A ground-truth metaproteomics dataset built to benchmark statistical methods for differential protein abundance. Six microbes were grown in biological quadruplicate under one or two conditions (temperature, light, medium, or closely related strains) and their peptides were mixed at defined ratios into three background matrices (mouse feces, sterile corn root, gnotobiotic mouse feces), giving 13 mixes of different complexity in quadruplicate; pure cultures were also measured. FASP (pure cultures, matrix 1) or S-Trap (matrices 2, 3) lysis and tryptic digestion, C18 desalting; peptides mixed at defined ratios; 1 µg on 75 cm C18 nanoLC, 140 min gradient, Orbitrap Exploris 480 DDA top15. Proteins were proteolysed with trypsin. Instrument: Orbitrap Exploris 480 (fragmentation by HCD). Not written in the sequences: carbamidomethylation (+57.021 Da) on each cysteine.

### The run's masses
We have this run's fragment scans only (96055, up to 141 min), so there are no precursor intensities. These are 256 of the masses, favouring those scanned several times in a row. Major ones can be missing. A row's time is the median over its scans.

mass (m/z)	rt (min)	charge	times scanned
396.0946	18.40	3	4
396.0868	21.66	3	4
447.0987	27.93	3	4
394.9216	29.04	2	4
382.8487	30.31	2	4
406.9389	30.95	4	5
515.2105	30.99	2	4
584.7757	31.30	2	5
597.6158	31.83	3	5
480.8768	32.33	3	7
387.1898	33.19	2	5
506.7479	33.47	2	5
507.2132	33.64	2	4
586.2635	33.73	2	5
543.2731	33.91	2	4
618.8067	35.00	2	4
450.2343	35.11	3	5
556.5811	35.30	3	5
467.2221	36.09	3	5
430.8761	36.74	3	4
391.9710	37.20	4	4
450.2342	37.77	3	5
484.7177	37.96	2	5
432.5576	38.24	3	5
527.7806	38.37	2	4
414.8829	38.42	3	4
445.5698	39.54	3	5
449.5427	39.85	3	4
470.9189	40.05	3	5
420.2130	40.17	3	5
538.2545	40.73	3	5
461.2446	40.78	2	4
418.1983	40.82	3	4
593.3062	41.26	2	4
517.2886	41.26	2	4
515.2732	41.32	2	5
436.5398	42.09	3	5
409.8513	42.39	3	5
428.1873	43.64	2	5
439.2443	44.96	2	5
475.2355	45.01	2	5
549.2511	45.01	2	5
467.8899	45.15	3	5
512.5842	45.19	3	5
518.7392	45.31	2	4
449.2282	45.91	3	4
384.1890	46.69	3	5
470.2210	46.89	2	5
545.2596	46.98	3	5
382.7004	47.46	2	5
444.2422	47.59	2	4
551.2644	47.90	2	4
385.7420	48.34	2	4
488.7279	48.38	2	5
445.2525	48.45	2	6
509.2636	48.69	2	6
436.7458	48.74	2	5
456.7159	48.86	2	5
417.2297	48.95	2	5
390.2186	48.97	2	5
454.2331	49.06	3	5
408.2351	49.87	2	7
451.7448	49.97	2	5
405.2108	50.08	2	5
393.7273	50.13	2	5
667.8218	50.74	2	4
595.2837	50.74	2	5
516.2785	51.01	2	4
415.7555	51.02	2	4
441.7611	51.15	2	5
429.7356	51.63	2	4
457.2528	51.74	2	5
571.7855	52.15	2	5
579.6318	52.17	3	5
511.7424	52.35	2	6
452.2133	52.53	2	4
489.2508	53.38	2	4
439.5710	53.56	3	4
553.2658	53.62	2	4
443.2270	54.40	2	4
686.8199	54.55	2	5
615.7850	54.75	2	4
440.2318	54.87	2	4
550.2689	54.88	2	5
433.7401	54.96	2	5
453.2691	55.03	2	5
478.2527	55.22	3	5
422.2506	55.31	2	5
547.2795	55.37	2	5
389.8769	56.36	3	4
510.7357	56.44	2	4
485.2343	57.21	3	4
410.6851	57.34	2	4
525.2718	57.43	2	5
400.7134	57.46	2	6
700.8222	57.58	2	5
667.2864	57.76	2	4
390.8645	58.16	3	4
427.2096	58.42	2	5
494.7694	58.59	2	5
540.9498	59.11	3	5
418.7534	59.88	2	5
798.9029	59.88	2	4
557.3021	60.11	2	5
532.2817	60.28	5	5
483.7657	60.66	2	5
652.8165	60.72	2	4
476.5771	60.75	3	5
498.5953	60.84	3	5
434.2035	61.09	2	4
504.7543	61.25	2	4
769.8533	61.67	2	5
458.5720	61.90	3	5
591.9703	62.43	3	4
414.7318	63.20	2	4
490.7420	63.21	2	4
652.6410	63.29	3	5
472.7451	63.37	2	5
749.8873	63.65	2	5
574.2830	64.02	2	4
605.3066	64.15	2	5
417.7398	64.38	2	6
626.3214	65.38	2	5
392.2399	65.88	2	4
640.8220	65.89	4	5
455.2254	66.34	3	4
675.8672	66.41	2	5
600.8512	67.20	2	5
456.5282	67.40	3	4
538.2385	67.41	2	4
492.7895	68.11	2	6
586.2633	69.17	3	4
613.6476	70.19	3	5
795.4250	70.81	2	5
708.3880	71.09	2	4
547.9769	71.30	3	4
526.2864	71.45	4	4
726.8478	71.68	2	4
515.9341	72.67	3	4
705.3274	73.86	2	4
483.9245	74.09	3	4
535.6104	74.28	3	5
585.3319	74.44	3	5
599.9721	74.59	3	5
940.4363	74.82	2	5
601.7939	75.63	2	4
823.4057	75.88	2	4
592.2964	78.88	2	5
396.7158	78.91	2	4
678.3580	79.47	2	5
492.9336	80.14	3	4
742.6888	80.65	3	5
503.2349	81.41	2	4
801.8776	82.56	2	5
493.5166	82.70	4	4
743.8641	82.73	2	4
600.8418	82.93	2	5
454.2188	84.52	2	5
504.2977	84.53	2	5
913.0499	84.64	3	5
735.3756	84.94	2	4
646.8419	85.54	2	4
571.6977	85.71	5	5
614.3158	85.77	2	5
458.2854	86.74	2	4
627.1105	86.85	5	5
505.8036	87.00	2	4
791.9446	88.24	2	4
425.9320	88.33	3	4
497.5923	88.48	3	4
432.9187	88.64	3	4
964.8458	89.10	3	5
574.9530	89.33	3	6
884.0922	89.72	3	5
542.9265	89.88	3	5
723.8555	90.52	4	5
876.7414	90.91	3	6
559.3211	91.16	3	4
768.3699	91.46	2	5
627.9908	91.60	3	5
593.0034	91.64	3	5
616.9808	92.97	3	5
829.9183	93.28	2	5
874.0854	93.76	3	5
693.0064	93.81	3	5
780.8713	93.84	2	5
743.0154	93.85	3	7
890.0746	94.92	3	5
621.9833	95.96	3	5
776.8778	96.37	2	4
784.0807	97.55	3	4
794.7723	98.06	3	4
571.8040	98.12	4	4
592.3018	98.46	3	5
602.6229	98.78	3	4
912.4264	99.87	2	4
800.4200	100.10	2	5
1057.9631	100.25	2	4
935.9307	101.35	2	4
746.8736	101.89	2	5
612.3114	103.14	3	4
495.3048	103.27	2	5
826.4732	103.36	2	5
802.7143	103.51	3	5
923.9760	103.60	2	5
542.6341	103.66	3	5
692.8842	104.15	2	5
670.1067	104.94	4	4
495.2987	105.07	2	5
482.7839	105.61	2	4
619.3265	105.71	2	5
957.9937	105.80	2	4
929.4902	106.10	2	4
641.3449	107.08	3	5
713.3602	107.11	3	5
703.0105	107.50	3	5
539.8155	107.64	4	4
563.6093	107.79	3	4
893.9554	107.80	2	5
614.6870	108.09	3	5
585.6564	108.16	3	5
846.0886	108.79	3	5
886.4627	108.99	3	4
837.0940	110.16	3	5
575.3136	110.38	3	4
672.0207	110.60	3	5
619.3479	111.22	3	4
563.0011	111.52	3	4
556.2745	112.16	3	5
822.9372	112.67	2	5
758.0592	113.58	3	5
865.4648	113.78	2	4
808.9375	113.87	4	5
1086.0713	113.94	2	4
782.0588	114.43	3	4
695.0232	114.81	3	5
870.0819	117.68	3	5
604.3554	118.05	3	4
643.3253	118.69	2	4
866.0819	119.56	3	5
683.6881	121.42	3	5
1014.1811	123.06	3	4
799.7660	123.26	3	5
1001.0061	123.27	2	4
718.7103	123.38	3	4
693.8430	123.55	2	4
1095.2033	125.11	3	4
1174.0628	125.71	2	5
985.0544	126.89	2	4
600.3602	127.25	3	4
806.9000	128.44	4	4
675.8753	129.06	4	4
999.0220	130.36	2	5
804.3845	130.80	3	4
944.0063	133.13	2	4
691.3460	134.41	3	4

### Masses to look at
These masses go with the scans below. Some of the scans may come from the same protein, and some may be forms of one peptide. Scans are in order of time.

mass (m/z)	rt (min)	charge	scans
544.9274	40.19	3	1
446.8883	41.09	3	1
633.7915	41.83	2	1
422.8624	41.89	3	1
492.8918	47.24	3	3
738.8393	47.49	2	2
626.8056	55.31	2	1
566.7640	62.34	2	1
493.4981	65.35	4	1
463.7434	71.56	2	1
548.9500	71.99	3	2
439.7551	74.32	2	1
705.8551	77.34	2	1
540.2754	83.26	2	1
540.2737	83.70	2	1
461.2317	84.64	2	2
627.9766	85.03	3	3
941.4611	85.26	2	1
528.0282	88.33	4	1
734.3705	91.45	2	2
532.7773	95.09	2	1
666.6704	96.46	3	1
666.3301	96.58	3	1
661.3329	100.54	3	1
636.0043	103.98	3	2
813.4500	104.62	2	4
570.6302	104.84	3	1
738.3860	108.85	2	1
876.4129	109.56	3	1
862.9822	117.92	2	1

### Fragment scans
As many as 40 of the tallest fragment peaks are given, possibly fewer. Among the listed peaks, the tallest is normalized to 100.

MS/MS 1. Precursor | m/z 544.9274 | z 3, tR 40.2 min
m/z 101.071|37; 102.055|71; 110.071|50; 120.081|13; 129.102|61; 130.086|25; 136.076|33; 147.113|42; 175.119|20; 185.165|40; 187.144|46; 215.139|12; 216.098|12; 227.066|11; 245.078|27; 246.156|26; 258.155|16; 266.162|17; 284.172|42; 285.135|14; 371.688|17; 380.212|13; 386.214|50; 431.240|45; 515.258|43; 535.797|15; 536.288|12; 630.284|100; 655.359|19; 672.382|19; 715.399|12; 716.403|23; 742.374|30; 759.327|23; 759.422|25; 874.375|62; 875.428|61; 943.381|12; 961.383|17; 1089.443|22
Labelled peaks: 630.284 b5 | 102.055 imm(E) | 129.102 y1-H2O | 110.071 imm(H) | 386.214 b3 | 431.240 y3 | 515.258 b4 | 284.172 y2 | 147.113 y1 | 101.071 imm(Q) | 245.078 internal-ED | 130.086 y1-NH3 | 759.422 y6 | 759.327 b6 | 1089.443 b9 | 655.359 y5-NH3 | 672.382 y5 | 961.383 b8 | 266.162 y2-H2O | 258.155 b2 | 285.135 internal-FH | 380.212 y6^2+ | 120.081 imm(F) | 216.098 internal-SQ | 943.381 b8-H2O | 227.066 internal-ED-H2O
Putative peptide: RTQEDEDSQLFHK, secure, 99%
From: Oxygen-dependent coproporphyrinogen-III oxidase (hemF, Q1MDJ5, Rhizobium johnstonii)

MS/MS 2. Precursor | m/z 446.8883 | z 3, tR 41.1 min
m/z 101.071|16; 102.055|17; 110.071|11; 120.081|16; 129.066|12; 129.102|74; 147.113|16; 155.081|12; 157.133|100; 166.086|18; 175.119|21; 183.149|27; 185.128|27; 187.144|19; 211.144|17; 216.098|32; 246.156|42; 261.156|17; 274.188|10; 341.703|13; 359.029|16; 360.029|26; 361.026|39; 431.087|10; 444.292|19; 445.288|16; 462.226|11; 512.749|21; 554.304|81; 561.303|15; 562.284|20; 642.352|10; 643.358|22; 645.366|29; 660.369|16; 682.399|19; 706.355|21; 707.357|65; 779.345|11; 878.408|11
Labelled peaks: 246.156 y2 | 216.098 b2 | 512.749 y9^2+ | 175.119 y1 | 562.284 y10^2+ | 462.226 y8^2+ | 110.071 imm(H)
Putative peptide: TNVTDRPGHDAR, probable, 90%
From: dTDP-glucose 4,6-dehydratase (rffG, Q1MIU0, Rhizobium johnstonii)

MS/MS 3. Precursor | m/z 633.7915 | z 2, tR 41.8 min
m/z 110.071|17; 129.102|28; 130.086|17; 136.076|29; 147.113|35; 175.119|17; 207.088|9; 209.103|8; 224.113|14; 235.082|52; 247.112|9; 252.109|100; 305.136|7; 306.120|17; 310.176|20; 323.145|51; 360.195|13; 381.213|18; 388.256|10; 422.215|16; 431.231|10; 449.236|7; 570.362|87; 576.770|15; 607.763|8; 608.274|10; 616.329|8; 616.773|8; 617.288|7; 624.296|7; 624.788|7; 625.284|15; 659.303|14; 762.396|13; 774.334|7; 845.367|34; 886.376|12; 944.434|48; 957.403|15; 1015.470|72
Labelled peaks: 252.109 b2 | 1015.470 y9 | 235.082 b2-NH3 | 323.145 b3 | 944.434 y8 | 147.113 y1 | 845.367 y7 | 136.076 imm(Y) | 129.102 y1-H2O | 310.176 y2 | 381.213 y3 | 130.086 y1-NH3 | 110.071 imm(H) | 306.120 b3-NH3 | 422.215 b4 | 576.770 y10^2+ | 625.284 precursor-NH3^2+ | 957.403 b9 | 224.113 a2 | 659.303 y5 | 886.376 b8 | 608.274 b6 | 209.103 internal-HA | 774.334 y6 | 624.788 precursor-H2O^2+ | 305.136 b3-H2O
Putative peptide: NHAVADYDAYK, secure, 99%
From: Oxygen-dependent coproporphyrinogen-III oxidase (hemF, Q1MDJ5, Rhizobium johnstonii)

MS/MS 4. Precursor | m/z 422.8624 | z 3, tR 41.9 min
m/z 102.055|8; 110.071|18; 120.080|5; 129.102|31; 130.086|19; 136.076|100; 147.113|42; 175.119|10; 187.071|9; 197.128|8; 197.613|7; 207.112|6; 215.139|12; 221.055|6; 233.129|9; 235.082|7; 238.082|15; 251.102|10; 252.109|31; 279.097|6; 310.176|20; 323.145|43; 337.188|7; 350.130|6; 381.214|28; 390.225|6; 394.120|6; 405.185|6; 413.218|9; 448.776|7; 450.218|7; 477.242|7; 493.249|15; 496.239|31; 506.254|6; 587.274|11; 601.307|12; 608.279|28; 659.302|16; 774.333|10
Same neutral mass as scan 3, at another charge and at about the same time. Recurring here: that scan's b2, b3, b6, y1, y2, y3, y5 and y6.
Labelled peaks: 136.076 imm(Y) | 323.145 b3 | 147.113 y1 | 496.239 y4 | 252.109 b2 | 129.102 y1-H2O | 381.214 y3 | 608.279 b6 | 310.176 y2 | 130.086 y1-NH3 | 110.071 imm(H) | 659.302 y5 | 493.249 b5 | 774.333 y6 | 251.102 internal-DY-CO | 187.071 internal-AD | 235.082 b2-NH3 | 279.097 internal-DY | 405.185 b4-NH3
Putative peptide: NHAVADYDAYK, secure, 99%
From: Oxygen-dependent coproporphyrinogen-III oxidase (hemF, Q1MDJ5, Rhizobium johnstonii)

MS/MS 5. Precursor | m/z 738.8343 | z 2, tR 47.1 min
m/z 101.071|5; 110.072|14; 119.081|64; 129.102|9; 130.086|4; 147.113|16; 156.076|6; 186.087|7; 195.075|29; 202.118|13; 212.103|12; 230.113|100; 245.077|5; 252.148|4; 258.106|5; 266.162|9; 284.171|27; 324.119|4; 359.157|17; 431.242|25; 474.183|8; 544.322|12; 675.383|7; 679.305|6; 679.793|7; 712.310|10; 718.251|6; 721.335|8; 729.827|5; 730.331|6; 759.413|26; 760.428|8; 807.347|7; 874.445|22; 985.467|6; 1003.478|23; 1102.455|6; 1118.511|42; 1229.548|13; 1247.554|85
Relative to scan 1, the neutral mass is about 156.11 Da lighter. Shared peaks include scan 1's y1, y2, y3 and y6. Shifted by that mass: scan 1's b3 to 230.113 (b2 here), b4 to 359.157 (b3 here), b5 to 474.183 (b4 here).
Labelled peaks: 230.113 b2 | 1247.554 y10 | 1118.511 y9 | 284.171 y2 | 759.413 y6 | 431.242 y3 | 1003.478 y8 | 874.445 y7 | 359.157 b3 | 147.113 y1 | 110.072 imm(H) | 202.118 a2 | 1229.548 y10-H2O | 212.103 b2-H2O | 544.322 y4 | 266.162 y2-H2O | 129.102 y1-H2O | 474.183 b4 | 679.793 y11-NH3^2+ | 985.467 y8-H2O | 679.305 y11-H2O^2+ | 730.331 precursor-NH3^2+ | 718.251 b6 | 258.106 internal-QE | 101.071 imm(Q) | 729.827 precursor-H2O^2+ | 245.077 internal-ED | 130.086 y1-NH3
Putative peptide: TQEDEDSQLFHK, secure, 99%
From: Oxygen-dependent coproporphyrinogen-III oxidase (hemF, Q1MDJ5, Rhizobium johnstonii)

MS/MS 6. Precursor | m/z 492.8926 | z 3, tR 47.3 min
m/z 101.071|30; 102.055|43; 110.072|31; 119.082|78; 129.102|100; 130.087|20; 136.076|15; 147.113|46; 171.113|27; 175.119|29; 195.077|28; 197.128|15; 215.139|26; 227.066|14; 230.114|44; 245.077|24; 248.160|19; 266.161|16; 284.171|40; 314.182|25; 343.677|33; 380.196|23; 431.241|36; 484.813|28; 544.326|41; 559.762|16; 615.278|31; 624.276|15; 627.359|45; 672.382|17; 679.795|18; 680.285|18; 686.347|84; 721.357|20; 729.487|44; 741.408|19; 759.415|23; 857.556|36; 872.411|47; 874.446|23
Same neutral mass as scan 5, at another charge and at about the same time. Shared peaks include that scan's b2, y1, y2, y3, y4, y6 and y7.
Labelled peaks: 129.102 y1-H2O | 147.113 y1 | 230.114 b2 | 102.055 imm(E) | 544.326 y4 | 284.171 y2 | 431.241 y3 | 615.278 y10-H2O^2+ | 110.072 imm(H) | 101.071 imm(Q) | 759.415 y6 | 874.446 y7 | 130.087 y1-NH3 | 741.408 y6-H2O | 679.795 y11-NH3^2+ | 672.382 y5 | 266.161 y2-H2O | 559.762 y9^2+ | 624.276 y10^2+
Putative peptide: TQEDEDSQLFHK, secure, 99%
From: Oxygen-dependent coproporphyrinogen-III oxidase (hemF, Q1MDJ5, Rhizobium johnstonii)

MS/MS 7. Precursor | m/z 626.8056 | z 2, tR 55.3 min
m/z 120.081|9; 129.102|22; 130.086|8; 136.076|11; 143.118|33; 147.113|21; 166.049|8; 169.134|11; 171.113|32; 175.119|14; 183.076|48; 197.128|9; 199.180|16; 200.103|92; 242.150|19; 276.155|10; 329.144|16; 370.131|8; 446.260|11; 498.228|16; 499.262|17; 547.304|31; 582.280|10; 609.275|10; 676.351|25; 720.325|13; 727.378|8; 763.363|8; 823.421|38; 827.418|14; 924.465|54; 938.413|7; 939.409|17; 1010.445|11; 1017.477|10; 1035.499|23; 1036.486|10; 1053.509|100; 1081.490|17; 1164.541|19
Labelled peaks: 1053.509 y9 | 200.103 b2 | 924.465 y8 | 183.076 b2-NH3 | 823.421 y7 | 143.118 internal-GI-CO | 171.113 internal-GI | 547.304 y5 | 676.351 y6 | 1035.499 y9-H2O | 129.102 y1-H2O | 147.113 y1 | 1164.541 y10-NH3 | 329.144 b3 | 446.260 y4 | 1036.486 y9-NH3 | 582.280 y10-H2O^2+ | 276.155 y2 | 120.081 imm(F) | 130.086 y1-NH3
Putative peptide: AQETFETGIEK, secure, 99%
From: dTDP-glucose 4,6-dehydratase (rffG, Q1MIU0, Rhizobium johnstonii)

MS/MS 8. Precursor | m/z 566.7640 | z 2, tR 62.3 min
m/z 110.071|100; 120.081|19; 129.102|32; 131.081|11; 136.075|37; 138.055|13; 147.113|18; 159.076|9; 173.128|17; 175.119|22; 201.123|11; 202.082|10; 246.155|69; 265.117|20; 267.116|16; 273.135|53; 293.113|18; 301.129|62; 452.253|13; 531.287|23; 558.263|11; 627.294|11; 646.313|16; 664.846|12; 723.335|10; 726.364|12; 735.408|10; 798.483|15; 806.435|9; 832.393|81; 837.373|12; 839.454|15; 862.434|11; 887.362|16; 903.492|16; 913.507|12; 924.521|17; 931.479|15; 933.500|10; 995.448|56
Labelled peaks: 110.071 imm(H) | 832.393 y7 | 246.155 y2 | 301.129 b2 | 995.448 y8 | 273.135 a2 | 136.075 imm(Y) | 531.287 y5 | 175.119 y1 | 887.362 b7 | 646.313 y6
Putative peptide: HYWDGLDAR, secure, 99%
From: dTDP-glucose 4,6-dehydratase (rffG, Q1MIU0, Rhizobium johnstonii)

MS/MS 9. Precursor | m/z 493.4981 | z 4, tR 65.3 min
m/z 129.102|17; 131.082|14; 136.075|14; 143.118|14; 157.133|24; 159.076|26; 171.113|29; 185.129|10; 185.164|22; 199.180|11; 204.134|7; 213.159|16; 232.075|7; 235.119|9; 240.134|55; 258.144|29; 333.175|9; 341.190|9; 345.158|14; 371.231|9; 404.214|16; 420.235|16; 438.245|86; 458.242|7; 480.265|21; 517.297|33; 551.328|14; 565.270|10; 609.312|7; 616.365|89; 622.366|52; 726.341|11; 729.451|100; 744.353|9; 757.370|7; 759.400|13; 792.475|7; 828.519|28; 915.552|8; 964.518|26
Labelled peaks: 480.265 y4 | 136.075 imm(Y) | 345.158 b3 | 565.270 y9^2+ | 458.242 b4 | 609.312 y5 | 757.370 y13^2+
Putative peptide: ICAILDGVYDNKEPHAR, probable, 90%
From: dTDP-glucose 4,6-dehydratase (rffG, Q1MIU0, Rhizobium johnstonii)
Likely also present: ASVIVLAGEK [z=2] - 159.076 b2 | 258.144 b3 | 333.175 y3 | 404.214 y4 | 517.297 y5 | 616.365 y6 | 729.451 y7 | 828.519 y8 | 915.552 y9

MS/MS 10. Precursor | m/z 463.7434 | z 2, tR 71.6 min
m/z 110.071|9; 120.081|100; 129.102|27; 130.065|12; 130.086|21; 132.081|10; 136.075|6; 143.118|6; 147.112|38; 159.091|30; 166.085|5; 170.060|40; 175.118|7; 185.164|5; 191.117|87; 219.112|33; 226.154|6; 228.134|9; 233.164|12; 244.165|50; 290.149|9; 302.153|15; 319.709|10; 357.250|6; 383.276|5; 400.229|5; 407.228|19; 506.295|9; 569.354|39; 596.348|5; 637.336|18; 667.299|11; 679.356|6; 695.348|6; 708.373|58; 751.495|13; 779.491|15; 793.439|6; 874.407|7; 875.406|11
Labelled peaks: 120.081 imm(F) | 191.117 a2 | 708.373 y6 | 244.165 y2 | 147.112 y1 | 219.112 b2 | 129.102 y1-H2O | 130.086 y1-NH3 | 407.228 y3 | 637.336 y5 | 302.153 internal-AMV | 506.295 y4 | 290.149 b3 | 136.075 imm(Y) | 226.154 y2-H2O
Putative peptide: AFAMVYPK, secure, 99%
From: Oxygen-dependent coproporphyrinogen-III oxidase (hemF, Q1MDJ5, Rhizobium johnstonii)

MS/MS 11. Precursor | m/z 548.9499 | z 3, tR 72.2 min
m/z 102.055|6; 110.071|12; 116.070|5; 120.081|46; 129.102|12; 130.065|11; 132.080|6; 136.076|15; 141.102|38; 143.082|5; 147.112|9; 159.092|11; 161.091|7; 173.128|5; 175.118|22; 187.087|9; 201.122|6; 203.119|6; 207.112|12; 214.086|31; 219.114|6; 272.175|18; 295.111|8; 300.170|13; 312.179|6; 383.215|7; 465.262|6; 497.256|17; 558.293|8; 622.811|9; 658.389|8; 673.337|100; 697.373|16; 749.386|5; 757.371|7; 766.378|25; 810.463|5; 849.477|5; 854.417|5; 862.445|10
Labelled peaks: 673.337 y11^2+ | 766.378 y12^2+ | 175.118 y1 | 272.175 a2 | 300.170 b2 | 159.092 imm(W) | 622.811 y10^2+ | 558.293 y9^2+ | 658.389 y5 | 757.371 y12-H2O^2+ | 465.262 y7^2+ | 102.055 imm(E) | 854.417 b7-H2O
Putative peptide: LWTEADRDEQLIR, secure, 99%
From: Oxygen-dependent coproporphyrinogen-III oxidase (hemF, Q1MDJ5, Rhizobium johnstonii)
Likely also present: FM[+15.9949]STADETMHNVISLNAHR [z=4] - 295.111 b2 | 312.179 y2 | 383.215 y3 | 497.256 y4 | 697.373 y6 | 810.463 y7

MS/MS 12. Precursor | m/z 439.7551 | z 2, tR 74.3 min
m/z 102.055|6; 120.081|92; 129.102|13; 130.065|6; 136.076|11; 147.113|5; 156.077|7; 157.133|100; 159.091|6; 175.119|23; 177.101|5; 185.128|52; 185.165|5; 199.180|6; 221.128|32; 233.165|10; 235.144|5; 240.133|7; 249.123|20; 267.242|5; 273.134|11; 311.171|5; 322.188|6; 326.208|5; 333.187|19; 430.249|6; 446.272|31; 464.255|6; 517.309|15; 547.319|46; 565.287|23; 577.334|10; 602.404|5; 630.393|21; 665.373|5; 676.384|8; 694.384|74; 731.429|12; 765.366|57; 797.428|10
Labelled peaks: 157.133 a2 | 120.081 imm(F) | 694.384 y6 | 185.128 b2 | 547.319 y5 | 221.128 internal-FT-CO | 446.272 y4 | 175.119 y1 | 249.123 internal-FT | 333.187 y3
Putative peptide: ALFTIASR, probable, 90%
From: dTDP-glucose 4,6-dehydratase (rffG, Q1MIU0, Rhizobium johnstonii)

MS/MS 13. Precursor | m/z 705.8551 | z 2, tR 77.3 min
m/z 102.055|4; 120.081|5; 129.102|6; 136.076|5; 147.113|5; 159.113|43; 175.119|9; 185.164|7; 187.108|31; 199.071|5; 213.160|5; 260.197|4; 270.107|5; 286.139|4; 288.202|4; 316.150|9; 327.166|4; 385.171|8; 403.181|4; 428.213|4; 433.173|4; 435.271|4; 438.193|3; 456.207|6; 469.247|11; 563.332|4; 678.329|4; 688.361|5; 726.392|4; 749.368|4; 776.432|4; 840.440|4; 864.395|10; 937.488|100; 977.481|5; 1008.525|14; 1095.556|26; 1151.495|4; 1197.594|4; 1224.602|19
Labelled peaks: 937.488 y7 | 159.113 a2 | 187.108 b2 | 1095.556 y9 | 1224.602 y10 | 1008.525 y8 | 469.247 y7^2+ | 316.150 b3 | 175.119 y1 | 385.171 b4-H2O | 456.207 b5-H2O | 136.076 imm(Y) | 120.081 imm(F) | 840.440 y6 | 288.202 y2 | 403.181 b4 | 102.055 imm(E) | 726.392 y5 | 563.332 y4 | 435.271 y3
Putative peptide: SVESAPNYQFLR, secure, 99%
From: dTDP-glucose 4,6-dehydratase (rffG, Q1MIU0, Rhizobium johnstonii)

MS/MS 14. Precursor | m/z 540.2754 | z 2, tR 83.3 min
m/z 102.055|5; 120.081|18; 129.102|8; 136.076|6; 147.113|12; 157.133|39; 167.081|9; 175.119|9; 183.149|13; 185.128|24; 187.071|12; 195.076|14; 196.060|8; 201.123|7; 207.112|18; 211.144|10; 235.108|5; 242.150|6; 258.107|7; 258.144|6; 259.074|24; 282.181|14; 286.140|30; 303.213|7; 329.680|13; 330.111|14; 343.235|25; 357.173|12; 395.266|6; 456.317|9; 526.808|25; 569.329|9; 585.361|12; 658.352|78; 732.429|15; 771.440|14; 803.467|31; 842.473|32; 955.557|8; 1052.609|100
Labelled peaks: 803.467 y7 | 343.235 y3 | 259.074 b2-H2O | 120.081 imm(F) | 732.429 y6 | 330.111 b3-H2O | 147.113 y1 | 585.361 y5 | 456.317 y4 | 129.102 y1-H2O | 102.055 a1
Putative peptide: EM[+15.9949]AFELPVK, secure, 99%
From: Acyl-CoA thioesterase YciA (GGE16_001909, A0AAE2MIB8, Rhizobium leguminosarum)
Likely also present: LAGEVVPIAIPEEKR [z=3] - 175.119 y1 | 185.128 b2 | 242.150 b3 | 303.213 y2 | 569.329 b6 | 658.352 y5 | 771.440 y6 | 842.473 y7 | 955.557 y8 | 1052.609 y9

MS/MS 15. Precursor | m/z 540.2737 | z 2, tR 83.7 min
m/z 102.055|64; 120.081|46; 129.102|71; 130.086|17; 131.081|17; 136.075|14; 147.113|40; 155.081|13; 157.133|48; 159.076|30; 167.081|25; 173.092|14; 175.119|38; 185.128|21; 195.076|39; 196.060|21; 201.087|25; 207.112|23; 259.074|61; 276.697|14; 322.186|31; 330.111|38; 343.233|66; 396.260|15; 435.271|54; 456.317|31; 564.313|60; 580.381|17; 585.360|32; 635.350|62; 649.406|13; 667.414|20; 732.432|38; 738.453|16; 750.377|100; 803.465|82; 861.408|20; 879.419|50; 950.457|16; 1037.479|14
The same precursor as scan 14 and at about the same time. The peaks in common include scan 14's y1, y3, y4, y5, y6 and y7.
Labelled peaks: 803.465 y7 | 129.102 y1-H2O | 343.233 y3 | 102.055 a1 | 259.074 b2-H2O | 120.081 imm(F) | 147.113 y1 | 732.432 y6 | 330.111 b3-H2O | 585.360 y5 | 456.317 y4 | 130.086 y1-NH3
Putative peptide: EM[+15.9949]AFELPVK, secure, 99%
From: Acyl-CoA thioesterase YciA (GGE16_001909, A0AAE2MIB8, Rhizobium leguminosarum)
Likely also present: ALKGPLSAEDAELFR [z=3] - 175.119 y1 | 185.128 b2 | 322.186 y2 | 435.271 y3 | 564.313 y4 | 580.381 b6 | 635.350 y5 | 667.414 b7 | 738.453 b8 | 750.377 y6 | 879.419 y7 | 950.457 y8

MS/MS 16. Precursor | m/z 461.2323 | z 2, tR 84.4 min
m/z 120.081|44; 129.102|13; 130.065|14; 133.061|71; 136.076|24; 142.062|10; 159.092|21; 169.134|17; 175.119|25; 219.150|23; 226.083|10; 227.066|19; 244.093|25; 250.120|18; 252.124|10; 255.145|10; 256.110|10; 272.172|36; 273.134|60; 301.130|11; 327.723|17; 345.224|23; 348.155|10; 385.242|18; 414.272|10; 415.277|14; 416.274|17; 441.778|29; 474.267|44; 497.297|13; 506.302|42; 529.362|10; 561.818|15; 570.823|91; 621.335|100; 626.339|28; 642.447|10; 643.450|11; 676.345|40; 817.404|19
Labelled peaks: 621.335 y5 | 273.134 a2 | 474.267 y4 | 120.081 imm(F) | 175.119 y1 | 345.224 y3 | 159.092 imm(W) | 301.130 b2
Putative peptide: NWFEGLR, probable, 90%
From: Oxygen-dependent coproporphyrinogen-III oxidase (hemF, Q1MDJ5, Rhizobium johnstonii)

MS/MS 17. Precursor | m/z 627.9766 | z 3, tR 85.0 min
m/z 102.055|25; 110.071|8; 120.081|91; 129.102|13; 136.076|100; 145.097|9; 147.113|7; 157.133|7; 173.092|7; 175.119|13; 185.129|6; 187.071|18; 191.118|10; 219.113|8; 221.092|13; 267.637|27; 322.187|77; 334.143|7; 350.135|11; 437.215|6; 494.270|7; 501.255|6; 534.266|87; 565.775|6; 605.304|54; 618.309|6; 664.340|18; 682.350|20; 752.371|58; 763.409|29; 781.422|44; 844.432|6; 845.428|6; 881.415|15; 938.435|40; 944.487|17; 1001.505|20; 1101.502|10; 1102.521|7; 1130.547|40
Labelled peaks: 136.076 imm(Y) | 120.081 imm(F) | 534.266 y4 | 322.187 y2 | 752.371 y6 | 605.304 y5 | 781.422 b8 | 1130.547 b11 | 938.435 y8 | 763.409 b8-H2O | 267.637 y4^2+ | 102.055 imm(E) | 1001.505 b10 | 682.350 b7 | 664.340 b7-H2O | 187.071 internal-GE | 944.487 b9 | 881.415 y7 | 175.119 y1 | 129.102 a2 | 221.092 internal-YG | 350.135 internal-YGE | 1101.502 y9 | 219.113 y3^2+ | 110.071 imm(H) | 494.270 b5 | 437.215 y3 | 501.255 b10^2+ | 565.775 b11^2+
Putative peptide: VGVHTSTVYGEFAPDFR, secure, 99%
From: Oxygen-dependent coproporphyrinogen-III oxidase (hemF, Q1MDJ5, Rhizobium johnstonii)

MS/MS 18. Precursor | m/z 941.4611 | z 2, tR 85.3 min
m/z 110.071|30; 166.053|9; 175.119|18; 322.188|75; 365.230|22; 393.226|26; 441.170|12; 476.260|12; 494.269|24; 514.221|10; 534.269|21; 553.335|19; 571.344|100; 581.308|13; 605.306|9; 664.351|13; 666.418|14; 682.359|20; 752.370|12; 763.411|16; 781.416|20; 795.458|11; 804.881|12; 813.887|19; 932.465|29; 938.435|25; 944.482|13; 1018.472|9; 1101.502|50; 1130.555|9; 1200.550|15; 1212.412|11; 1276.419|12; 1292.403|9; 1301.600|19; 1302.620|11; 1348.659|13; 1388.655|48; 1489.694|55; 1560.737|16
Same neutral mass as scan 17, in a different charge state and at about the same time. The peaks in common include that scan's b11, y1, y2, y4, y5, y6, y8 and y9.
Labelled peaks: 322.188 y2 | 1489.694 y13 | 1101.502 y9 | 1388.655 y12 | 110.071 imm(H) | 932.465 precursor-H2O^2+ | 393.226 b4 | 938.435 y8 | 494.269 b5 | 365.230 a4 | 534.269 y4 | 781.416 b8 | 682.359 b7 | 1301.600 y11 | 813.887 y14^2+ | 175.119 y1 | 763.411 b8-H2O | 1560.737 b15 | 1200.550 y10 | 664.351 b7-H2O | 1348.659 b13 | 944.482 b9 | 581.308 b6 | 476.260 b5-H2O | 804.881 y14-H2O^2+ | 752.370 y6 | 1130.555 b11 | 605.306 y5
Putative peptide: VGVHTSTVYGEFAPDFR, secure, 99%
From: Oxygen-dependent coproporphyrinogen-III oxidase (hemF, Q1MDJ5, Rhizobium johnstonii)

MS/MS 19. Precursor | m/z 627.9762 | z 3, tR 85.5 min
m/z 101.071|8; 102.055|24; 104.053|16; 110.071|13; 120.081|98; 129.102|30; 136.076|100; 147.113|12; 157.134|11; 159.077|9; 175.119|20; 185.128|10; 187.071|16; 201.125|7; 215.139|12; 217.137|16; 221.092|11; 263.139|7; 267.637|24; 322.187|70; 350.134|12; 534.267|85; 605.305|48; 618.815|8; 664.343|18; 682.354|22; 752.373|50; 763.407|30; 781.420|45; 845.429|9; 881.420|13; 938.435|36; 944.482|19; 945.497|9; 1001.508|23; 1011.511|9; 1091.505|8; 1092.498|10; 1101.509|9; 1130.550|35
Same neutral mass as scan 18, at another charge and at about the same time. Shared peaks include scan 18's b11, y1, y2, y4, y5, y6, y8 and y9.
Labelled peaks: 136.076 imm(Y) | 120.081 imm(F) | 534.267 y4 | 322.187 y2 | 752.373 y6 | 605.305 y5 | 781.420 b8 | 938.435 y8 | 1130.550 b11 | 129.102 a2 | 763.407 b8-H2O | 267.637 y4^2+ | 102.055 imm(E) | 1001.508 b10 | 682.354 b7 | 175.119 y1 | 944.482 b9 | 664.343 b7-H2O | 187.071 internal-GE | 110.071 imm(H) | 881.420 y7 | 350.134 internal-YGE | 221.092 internal-YG | 1101.509 y9 | 159.077 internal-GE-CO | 201.125 internal-TV | 263.139 internal-VY
Putative peptide: VGVHTSTVYGEFAPDFR, secure, 99%
From: Oxygen-dependent coproporphyrinogen-III oxidase (hemF, Q1MDJ5, Rhizobium johnstonii)

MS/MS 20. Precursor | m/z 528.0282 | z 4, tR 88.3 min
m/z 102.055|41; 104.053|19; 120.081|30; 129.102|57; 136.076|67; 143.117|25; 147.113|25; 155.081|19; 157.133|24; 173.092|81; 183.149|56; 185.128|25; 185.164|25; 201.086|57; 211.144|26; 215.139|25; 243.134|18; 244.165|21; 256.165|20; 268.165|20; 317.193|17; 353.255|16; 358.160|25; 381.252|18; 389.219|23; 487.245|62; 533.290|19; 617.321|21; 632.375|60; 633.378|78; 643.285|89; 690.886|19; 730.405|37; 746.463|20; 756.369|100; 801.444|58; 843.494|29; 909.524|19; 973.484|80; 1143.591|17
Labelled peaks: 756.369 b6 | 643.285 b5 | 973.484 y8 | 487.245 y8^2+ | 129.102 y1-H2O | 102.055 imm(E) | 358.160 internal-DIE | 147.113 y1 | 268.165 internal-PIG | 533.290 y4 | 104.053 imm(M) | 381.252 internal-LPIG | 1143.591 y10
Putative peptide: MERPELPIGLPDDIEEKK, probable, 90%
From: Oxygen-dependent coproporphyrinogen-III oxidase (hemF, Q1MDJ5, Rhizobium johnstonii)
Likely also present: AAIALDDVIR [z=2] - 256.165 b3 | 617.321 y5 | 730.405 y6 | 801.444 y7

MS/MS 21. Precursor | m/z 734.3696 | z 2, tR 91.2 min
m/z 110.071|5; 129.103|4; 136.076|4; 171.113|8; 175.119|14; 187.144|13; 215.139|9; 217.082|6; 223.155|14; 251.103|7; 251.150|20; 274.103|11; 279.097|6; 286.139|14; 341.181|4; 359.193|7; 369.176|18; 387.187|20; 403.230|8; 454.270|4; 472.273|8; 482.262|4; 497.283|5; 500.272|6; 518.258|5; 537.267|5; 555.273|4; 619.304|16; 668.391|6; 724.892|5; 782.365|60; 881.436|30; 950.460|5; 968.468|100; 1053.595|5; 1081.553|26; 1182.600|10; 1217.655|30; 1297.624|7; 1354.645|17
Labelled peaks: 968.468 y8 | 782.365 y6 | 881.436 y7 | 1081.553 y9 | 387.187 b4 | 369.176 b4-H2O | 1354.645 y12 | 619.304 y5 | 286.139 b3 | 175.119 y1 | 187.144 internal-TL-CO | 274.103 internal-GDT | 1182.600 y10 | 215.139 internal-TL | 403.230 y3 | 171.113 b2 | 472.273 a5 | 359.193 a4 | 1297.624 y11 | 500.272 b5 | 217.082 internal-DT | 518.258 y4 | 950.460 y8-H2O | 482.262 b5-H2O | 136.076 imm(Y)
Putative peptide: IGDTLSVYTDIDR, uncertain, 45%; else IGDTLSVYTDVER, uncertain, 45%
The fragments do not clearly separate these candidates.

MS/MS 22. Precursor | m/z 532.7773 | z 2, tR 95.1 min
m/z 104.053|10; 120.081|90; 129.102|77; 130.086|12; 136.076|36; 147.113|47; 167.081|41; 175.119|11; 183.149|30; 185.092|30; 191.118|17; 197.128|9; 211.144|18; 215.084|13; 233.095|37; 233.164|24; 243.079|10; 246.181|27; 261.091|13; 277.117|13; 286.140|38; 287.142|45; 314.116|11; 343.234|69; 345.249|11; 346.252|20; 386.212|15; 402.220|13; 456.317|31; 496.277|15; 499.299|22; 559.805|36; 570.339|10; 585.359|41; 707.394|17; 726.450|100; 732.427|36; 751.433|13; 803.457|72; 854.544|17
Labelled peaks: 120.081 imm(F) | 129.102 y1-H2O | 343.234 y3 | 147.113 y1 | 585.359 y5 | 233.095 a2 | 732.427 y6 | 456.317 y4 | 183.149 internal-LP-CO | 246.181 y2 | 211.144 internal-LP | 277.117 internal-FE | 261.091 b2 | 130.086 y1-NH3 | 314.116 b3-H2O | 243.079 b2-H2O | 104.053 imm(M) | 197.128 internal-PV
Putative peptide: EMAFELPVK at M+1, secure, 99%
From: Acyl-CoA thioesterase YciA (GGE16_001909, A0AAE2MIB8, Rhizobium leguminosarum)

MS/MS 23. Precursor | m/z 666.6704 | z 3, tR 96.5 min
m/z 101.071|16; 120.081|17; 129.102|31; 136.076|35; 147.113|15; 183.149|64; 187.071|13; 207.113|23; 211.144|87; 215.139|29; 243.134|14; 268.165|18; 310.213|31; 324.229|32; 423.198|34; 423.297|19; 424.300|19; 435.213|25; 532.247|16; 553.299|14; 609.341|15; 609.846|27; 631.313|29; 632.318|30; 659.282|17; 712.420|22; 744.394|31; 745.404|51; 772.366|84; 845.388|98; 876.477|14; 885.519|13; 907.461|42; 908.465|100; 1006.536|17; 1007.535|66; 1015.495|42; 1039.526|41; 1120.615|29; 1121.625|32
Labelled peaks: 845.388 y7 | 772.366 b6 | 1015.495 y9 | 1039.526 b9 | 423.198 y7^2+ | 324.229 internal-LPI | 129.102 y1-H2O | 435.213 b7^2+ | 268.165 internal-PIG | 659.282 b5 | 147.113 y1
Putative peptide: M[+15.9949]ERPELPIGLPDDIEEK at M+1, probable, 90%
From: Oxygen-dependent coproporphyrinogen-III oxidase (hemF, Q1MDJ5, Rhizobium johnstonii)

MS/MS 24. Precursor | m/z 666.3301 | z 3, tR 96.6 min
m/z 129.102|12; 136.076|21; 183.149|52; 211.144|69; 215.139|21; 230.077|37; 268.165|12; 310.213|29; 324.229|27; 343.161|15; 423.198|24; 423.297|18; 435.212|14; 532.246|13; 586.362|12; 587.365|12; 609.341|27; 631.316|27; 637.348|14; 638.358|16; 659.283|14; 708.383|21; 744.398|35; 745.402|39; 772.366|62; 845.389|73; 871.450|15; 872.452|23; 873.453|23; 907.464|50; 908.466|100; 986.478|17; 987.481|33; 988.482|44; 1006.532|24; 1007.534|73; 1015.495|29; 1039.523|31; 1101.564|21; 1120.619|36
Labelled peaks: 845.389 y7 | 772.366 b6 | 1039.523 b9 | 1015.495 y9 | 423.198 y7^2+ | 435.212 b7^2+ | 659.283 b5 | 129.102 y1-H2O | 268.165 internal-PIG
Putative peptide: M[+15.9949]ERPELPIGLPDDIEEK, probable, 90%
From: Oxygen-dependent coproporphyrinogen-III oxidase (hemF, Q1MDJ5, Rhizobium johnstonii)
Likely also present: LPIVYIVENNR [z=2] - 211.144 b2 | 324.229 b3 | 423.297 b4 | 532.246 y4 | 586.362 b5 | 631.316 y5 | 744.398 y6 | 907.464 y7 | 1006.532 y8

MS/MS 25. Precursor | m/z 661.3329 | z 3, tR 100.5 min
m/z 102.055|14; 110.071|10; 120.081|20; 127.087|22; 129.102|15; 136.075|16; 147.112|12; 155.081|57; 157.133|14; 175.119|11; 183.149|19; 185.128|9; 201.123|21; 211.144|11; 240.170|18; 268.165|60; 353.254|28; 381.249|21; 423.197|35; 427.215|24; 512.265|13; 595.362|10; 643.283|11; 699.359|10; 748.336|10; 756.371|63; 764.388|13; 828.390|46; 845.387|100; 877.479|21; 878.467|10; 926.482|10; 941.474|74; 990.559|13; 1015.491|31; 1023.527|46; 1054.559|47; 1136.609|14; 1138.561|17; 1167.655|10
Labelled peaks: 845.387 y7 | 756.371 b6 | 268.165 internal-PIG | 1023.527 b9 | 423.197 y7^2+ | 1015.491 y9 | 427.215 b7^2+ | 381.249 internal-LPIG | 129.102 y1-H2O | 1136.609 b10 | 102.055 imm(E) | 512.265 b9^2+ | 147.112 y1 | 643.283 b5 | 748.336 y6
Putative peptide: MERPELPIGLPDDIEEK at M+1, secure, 99%
From: Oxygen-dependent coproporphyrinogen-III oxidase (hemF, Q1MDJ5, Rhizobium johnstonii)

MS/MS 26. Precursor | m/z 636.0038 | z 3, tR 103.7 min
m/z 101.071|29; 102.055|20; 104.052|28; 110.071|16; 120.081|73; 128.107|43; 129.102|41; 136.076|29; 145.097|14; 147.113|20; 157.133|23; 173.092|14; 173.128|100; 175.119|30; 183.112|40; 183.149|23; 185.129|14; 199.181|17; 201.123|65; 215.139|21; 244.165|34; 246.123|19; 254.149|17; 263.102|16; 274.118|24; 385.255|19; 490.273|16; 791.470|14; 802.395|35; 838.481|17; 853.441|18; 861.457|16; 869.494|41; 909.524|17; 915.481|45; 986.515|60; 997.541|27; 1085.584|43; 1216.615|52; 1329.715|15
Labelled peaks: 173.128 a2 | 120.081 imm(F) | 201.123 b2 | 986.515 y9 | 1216.615 y11 | 915.481 y8 | 1085.584 y10 | 129.102 y1-H2O | 183.112 b2-H2O | 802.395 y7 | 244.165 y2 | 104.052 imm(M) | 157.133 internal-AL-CO | 102.055 imm(E) | 147.113 y1 | 853.441 y16^2+ | 254.149 b3-H2O | 1329.715 y12 | 185.129 internal-AL | 173.092 internal-TA | 145.097 internal-TA-CO
Putative peptide: VTAGTFIMVALDEEGKPK, secure, 99%
From: Acyl-CoA thioesterase YciA (GGE16_001909, A0AAE2MIB8, Rhizobium leguminosarum)

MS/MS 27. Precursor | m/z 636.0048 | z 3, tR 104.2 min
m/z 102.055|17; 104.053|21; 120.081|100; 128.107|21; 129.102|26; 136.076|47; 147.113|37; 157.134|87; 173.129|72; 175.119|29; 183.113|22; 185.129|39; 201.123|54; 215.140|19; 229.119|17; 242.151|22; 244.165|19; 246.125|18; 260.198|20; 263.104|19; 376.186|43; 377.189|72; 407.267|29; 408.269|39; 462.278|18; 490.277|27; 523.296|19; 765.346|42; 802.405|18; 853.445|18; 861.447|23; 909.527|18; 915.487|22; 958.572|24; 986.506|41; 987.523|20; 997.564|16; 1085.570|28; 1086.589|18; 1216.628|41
Same precursor as scan 26 and at about the same time. Shared peaks include that scan's y1, y2, y7, y8, y9, y10, y11 and y16^2+.
Labelled peaks: 120.081 imm(F) | 173.129 a2 | 201.123 b2 | 986.506 y9 | 1216.628 y11 | 147.113 y1 | 1085.570 y10 | 129.102 y1-H2O | 915.487 y8 | 183.113 b2-H2O | 104.053 imm(M) | 244.165 y2 | 1086.589 b11-H2O | 802.405 y7 | 853.445 y16^2+ | 102.055 imm(E)
Putative peptide: VTAGTFIMVALDEEGKPK, probable, 90%
From: Acyl-CoA thioesterase YciA (GGE16_001909, A0AAE2MIB8, Rhizobium leguminosarum)

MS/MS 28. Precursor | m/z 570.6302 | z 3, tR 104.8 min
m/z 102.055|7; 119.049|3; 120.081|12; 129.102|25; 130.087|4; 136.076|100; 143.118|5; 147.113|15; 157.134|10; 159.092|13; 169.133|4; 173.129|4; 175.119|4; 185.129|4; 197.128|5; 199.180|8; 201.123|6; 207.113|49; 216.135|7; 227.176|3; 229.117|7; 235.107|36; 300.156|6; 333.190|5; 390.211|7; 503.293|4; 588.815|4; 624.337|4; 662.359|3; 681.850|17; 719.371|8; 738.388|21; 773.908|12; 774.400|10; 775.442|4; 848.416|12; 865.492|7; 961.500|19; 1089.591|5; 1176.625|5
Labelled peaks: 136.076 imm(Y) | 207.113 a2 | 235.107 b2 | 129.102 y1-H2O | 738.388 y13^2+ | 961.500 y8 | 681.850 y12^2+ | 147.113 y1 | 159.092 imm(W) | 773.908 y14^2+ | 848.416 y7 | 157.134 internal-AI-CO | 719.371 y6 | 390.211 y3 | 102.055 imm(E) | 216.135 internal-SK | 229.117 internal-ID | 201.123 internal-ID-CO | 300.156 internal-AID | 1176.625 y10 | 333.190 y2 | 1089.591 y9 | 130.087 y1-NH3 | 624.337 y11^2+ | 503.293 y4 | 185.129 internal-AI | 588.815 y10^2+
Putative peptide: YAIDASKLESELGWK, secure, 99%
From: dTDP-glucose 4,6-dehydratase (rffG, Q1MIU0, Rhizobium johnstonii)

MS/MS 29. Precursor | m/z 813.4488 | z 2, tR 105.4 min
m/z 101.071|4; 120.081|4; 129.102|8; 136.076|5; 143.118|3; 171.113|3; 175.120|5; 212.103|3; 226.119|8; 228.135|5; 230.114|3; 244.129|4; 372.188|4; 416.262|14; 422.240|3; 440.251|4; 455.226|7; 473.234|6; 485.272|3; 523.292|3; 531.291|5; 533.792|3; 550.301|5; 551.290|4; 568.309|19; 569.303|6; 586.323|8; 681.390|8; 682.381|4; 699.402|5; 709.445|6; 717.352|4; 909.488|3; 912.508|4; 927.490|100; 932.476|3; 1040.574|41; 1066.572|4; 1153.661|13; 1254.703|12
Labelled peaks: nothing assigned
Putative peptide: unidentified

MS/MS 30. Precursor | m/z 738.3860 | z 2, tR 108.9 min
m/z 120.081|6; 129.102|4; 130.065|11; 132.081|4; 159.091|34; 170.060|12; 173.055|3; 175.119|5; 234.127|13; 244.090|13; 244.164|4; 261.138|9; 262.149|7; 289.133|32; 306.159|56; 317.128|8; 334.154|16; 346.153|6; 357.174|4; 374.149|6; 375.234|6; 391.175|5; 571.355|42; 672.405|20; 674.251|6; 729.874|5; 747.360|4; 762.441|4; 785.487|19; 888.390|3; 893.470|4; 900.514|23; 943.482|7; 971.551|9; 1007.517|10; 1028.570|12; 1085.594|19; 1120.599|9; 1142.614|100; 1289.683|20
Labelled peaks: 1142.614 y12 | 306.159 a2 | 571.355 y5 | 159.091 imm(W) | 900.514 y8 | 672.405 y6 | 1289.683 y13 | 785.487 y7 | 1085.594 y11 | 334.154 b2 | 1028.570 y10 | 971.551 y9 | 262.149 y2 | 375.234 y3 | 120.081 imm(F) | 729.874 precursor-NH3^2+ | 391.175 b3 | 175.119 y1
Putative peptide: WFGGGADLTPVLSR, secure, 99%
From: Oxygen-dependent coproporphyrinogen-III oxidase (hemF, Q1MDJ5, Rhizobium johnstonii)
Likely also present: DGAIINMASVASSIK [z=2] - 173.055 b2 | 244.090 b3 | 357.174 b4 | 893.470 y9 | 1007.517 y10 | 1120.599 y11

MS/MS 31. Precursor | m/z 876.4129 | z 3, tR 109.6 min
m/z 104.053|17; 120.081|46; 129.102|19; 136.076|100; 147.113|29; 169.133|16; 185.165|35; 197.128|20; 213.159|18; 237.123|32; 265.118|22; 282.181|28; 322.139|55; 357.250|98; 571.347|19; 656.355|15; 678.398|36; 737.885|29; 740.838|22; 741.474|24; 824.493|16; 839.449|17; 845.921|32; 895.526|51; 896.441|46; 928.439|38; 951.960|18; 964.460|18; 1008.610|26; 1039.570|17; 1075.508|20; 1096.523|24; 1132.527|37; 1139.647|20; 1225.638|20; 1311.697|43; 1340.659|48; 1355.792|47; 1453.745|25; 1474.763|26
Labelled peaks: 136.076 imm(Y) | 322.139 b3 | 120.081 imm(F) | 237.123 a2 | 147.113 y1 | 1096.523 y19^2+ | 265.118 b2 | 129.102 y1-H2O
Putative peptide: TYGLPVVVSNCSNNYGPFHFPEK at M+1, outside chance, 15%; else TYGLPVVVSNCSN[+0.9840]NYGPFHFPEK, outside chance, 10%; else TYGLPVVVSNCSNN[+0.9840]YGPFHFPEK, outside chance, 10%; else TYGLPVVVSN[+0.9840]CSNNYGPFHFPEK, outside chance, 10%; else another sequence or form, uncertain, 55%
A deamidated peptide is hard to tell from a heavier isotope of the unmodified one.
From: dTDP-glucose 4,6-dehydratase (rffG, Q1MIU0, Rhizobium johnstonii), if the peptide is right

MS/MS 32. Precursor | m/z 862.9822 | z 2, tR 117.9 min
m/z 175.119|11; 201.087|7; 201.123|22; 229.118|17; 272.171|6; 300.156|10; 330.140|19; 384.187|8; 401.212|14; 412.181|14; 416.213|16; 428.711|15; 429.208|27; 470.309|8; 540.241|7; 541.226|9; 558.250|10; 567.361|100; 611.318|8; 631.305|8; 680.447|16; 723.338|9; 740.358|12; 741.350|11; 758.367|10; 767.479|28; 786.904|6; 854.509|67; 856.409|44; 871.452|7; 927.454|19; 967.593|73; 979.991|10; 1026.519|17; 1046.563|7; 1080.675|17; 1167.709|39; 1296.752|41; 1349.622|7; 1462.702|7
Labelled peaks: 567.361 y5 | 967.593 y9 | 854.509 y8 | 1296.752 y12 | 1167.709 y11 | 767.479 y7 | 429.208 b5 | 201.123 internal-SI | 330.140 b4 | 1080.675 y10 | 229.118 internal-VE | 680.447 y6 | 412.181 b5-NH3 | 401.212 a5 | 740.358 b8-H2O | 175.119 y1 | 758.367 b8 | 558.250 b6 | 541.226 b6-NH3 | 470.309 y4 | 871.452 b9 | 540.241 b6-H2O
Putative peptide: TGGNVESILSSLPPVVR, secure, 99%
From: Oxygen-dependent coproporphyrinogen-III oxidase (hemF, Q1MDJ5, Rhizobium johnstonii)

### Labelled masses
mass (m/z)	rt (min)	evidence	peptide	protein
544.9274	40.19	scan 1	RTQEDEDSQLFHK	hemF
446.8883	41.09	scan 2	TNVTDRPGHDAR	rffG
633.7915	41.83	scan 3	NHAVADYDAYK	hemF
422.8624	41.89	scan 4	NHAVADYDAYK	hemF
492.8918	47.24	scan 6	TQEDEDSQLFHK	hemF
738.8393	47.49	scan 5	TQEDEDSQLFHK	hemF
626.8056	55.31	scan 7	AQETFETGIEK	rffG
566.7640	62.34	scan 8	HYWDGLDAR	rffG
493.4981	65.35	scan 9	ICAILDGVYDNKEPHAR	rffG
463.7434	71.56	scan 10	AFAMVYPK	hemF
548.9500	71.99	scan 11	LWTEADRDEQLIR	hemF
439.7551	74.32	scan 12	ALFTIASR	rffG
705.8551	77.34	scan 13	SVESAPNYQFLR	rffG
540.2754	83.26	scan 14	EM[+15.9949]AFELPVK	Acyl-CoA thioesterase YciA (A0AAE2MIB8)
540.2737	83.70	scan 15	EM[+15.9949]AFELPVK	Acyl-CoA thioesterase YciA (A0AAE2MIB8)
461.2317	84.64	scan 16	NWFEGLR	hemF
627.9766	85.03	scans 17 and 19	VGVHTSTVYGEFAPDFR	hemF
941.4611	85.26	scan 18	VGVHTSTVYGEFAPDFR	hemF
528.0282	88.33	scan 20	MERPELPIGLPDDIEEKK	hemF
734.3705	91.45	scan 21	IGDTLSVYTDIDR (only a guess)	-
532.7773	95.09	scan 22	EMAFELPVK at M+1	Acyl-CoA thioesterase YciA (A0AAE2MIB8)
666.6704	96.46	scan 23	M[+15.9949]ERPELPIGLPDDIEEK at M+1	hemF
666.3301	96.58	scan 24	M[+15.9949]ERPELPIGLPDDIEEK	hemF
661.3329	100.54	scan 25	MERPELPIGLPDDIEEK at M+1	hemF
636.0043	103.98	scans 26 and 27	VTAGTFIMVALDEEGKPK	Acyl-CoA thioesterase YciA (A0AAE2MIB8)
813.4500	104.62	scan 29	not assigned	-
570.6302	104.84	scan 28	YAIDASKLESELGWK	rffG
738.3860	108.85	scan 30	WFGGGADLTPVLSR	hemF
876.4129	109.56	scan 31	TYGLPVVVSNCSNNYGPFHFPEK at M+1 (only a guess)	rffG, if the peptide is right
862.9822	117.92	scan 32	TGGNVESILSSLPPVVR	hemF

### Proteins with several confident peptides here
- Scans 1, 3, 4, 5, 6, 10, 11, 16, 17, 18, 19, 20, 23, 24, 25, 30 and 32: 11 peptides of Oxygen-dependent coproporphyrinogen-III oxidase (hemF, Q1MDJ5, Rhizobium johnstonii). These scans cover residues 1-18, 23-29, 83-99, 143-156, 158-170, 178-188, 236-243, 252-264 and 285-301 of its 303 residues.
- Scans 2, 7, 8, 9, 12, 13 and 28: 7 peptides of dTDP-glucose 4,6-dehydratase (rffG, Q1MIU0, Rhizobium johnstonii). These scans cover residues 45-56, 113-121, 233-240, 264-280 and 283-320 of its 351 residues. Scan 31 may belong here too.
- Scans 14, 15, 22, 26 and 27: 2 peptides of Acyl-CoA thioesterase YciA (GGE16_001909, A0AAE2MIB8, Rhizobium leguminosarum). These scans cover residues 60-68 and 106-123 of its 128 residues.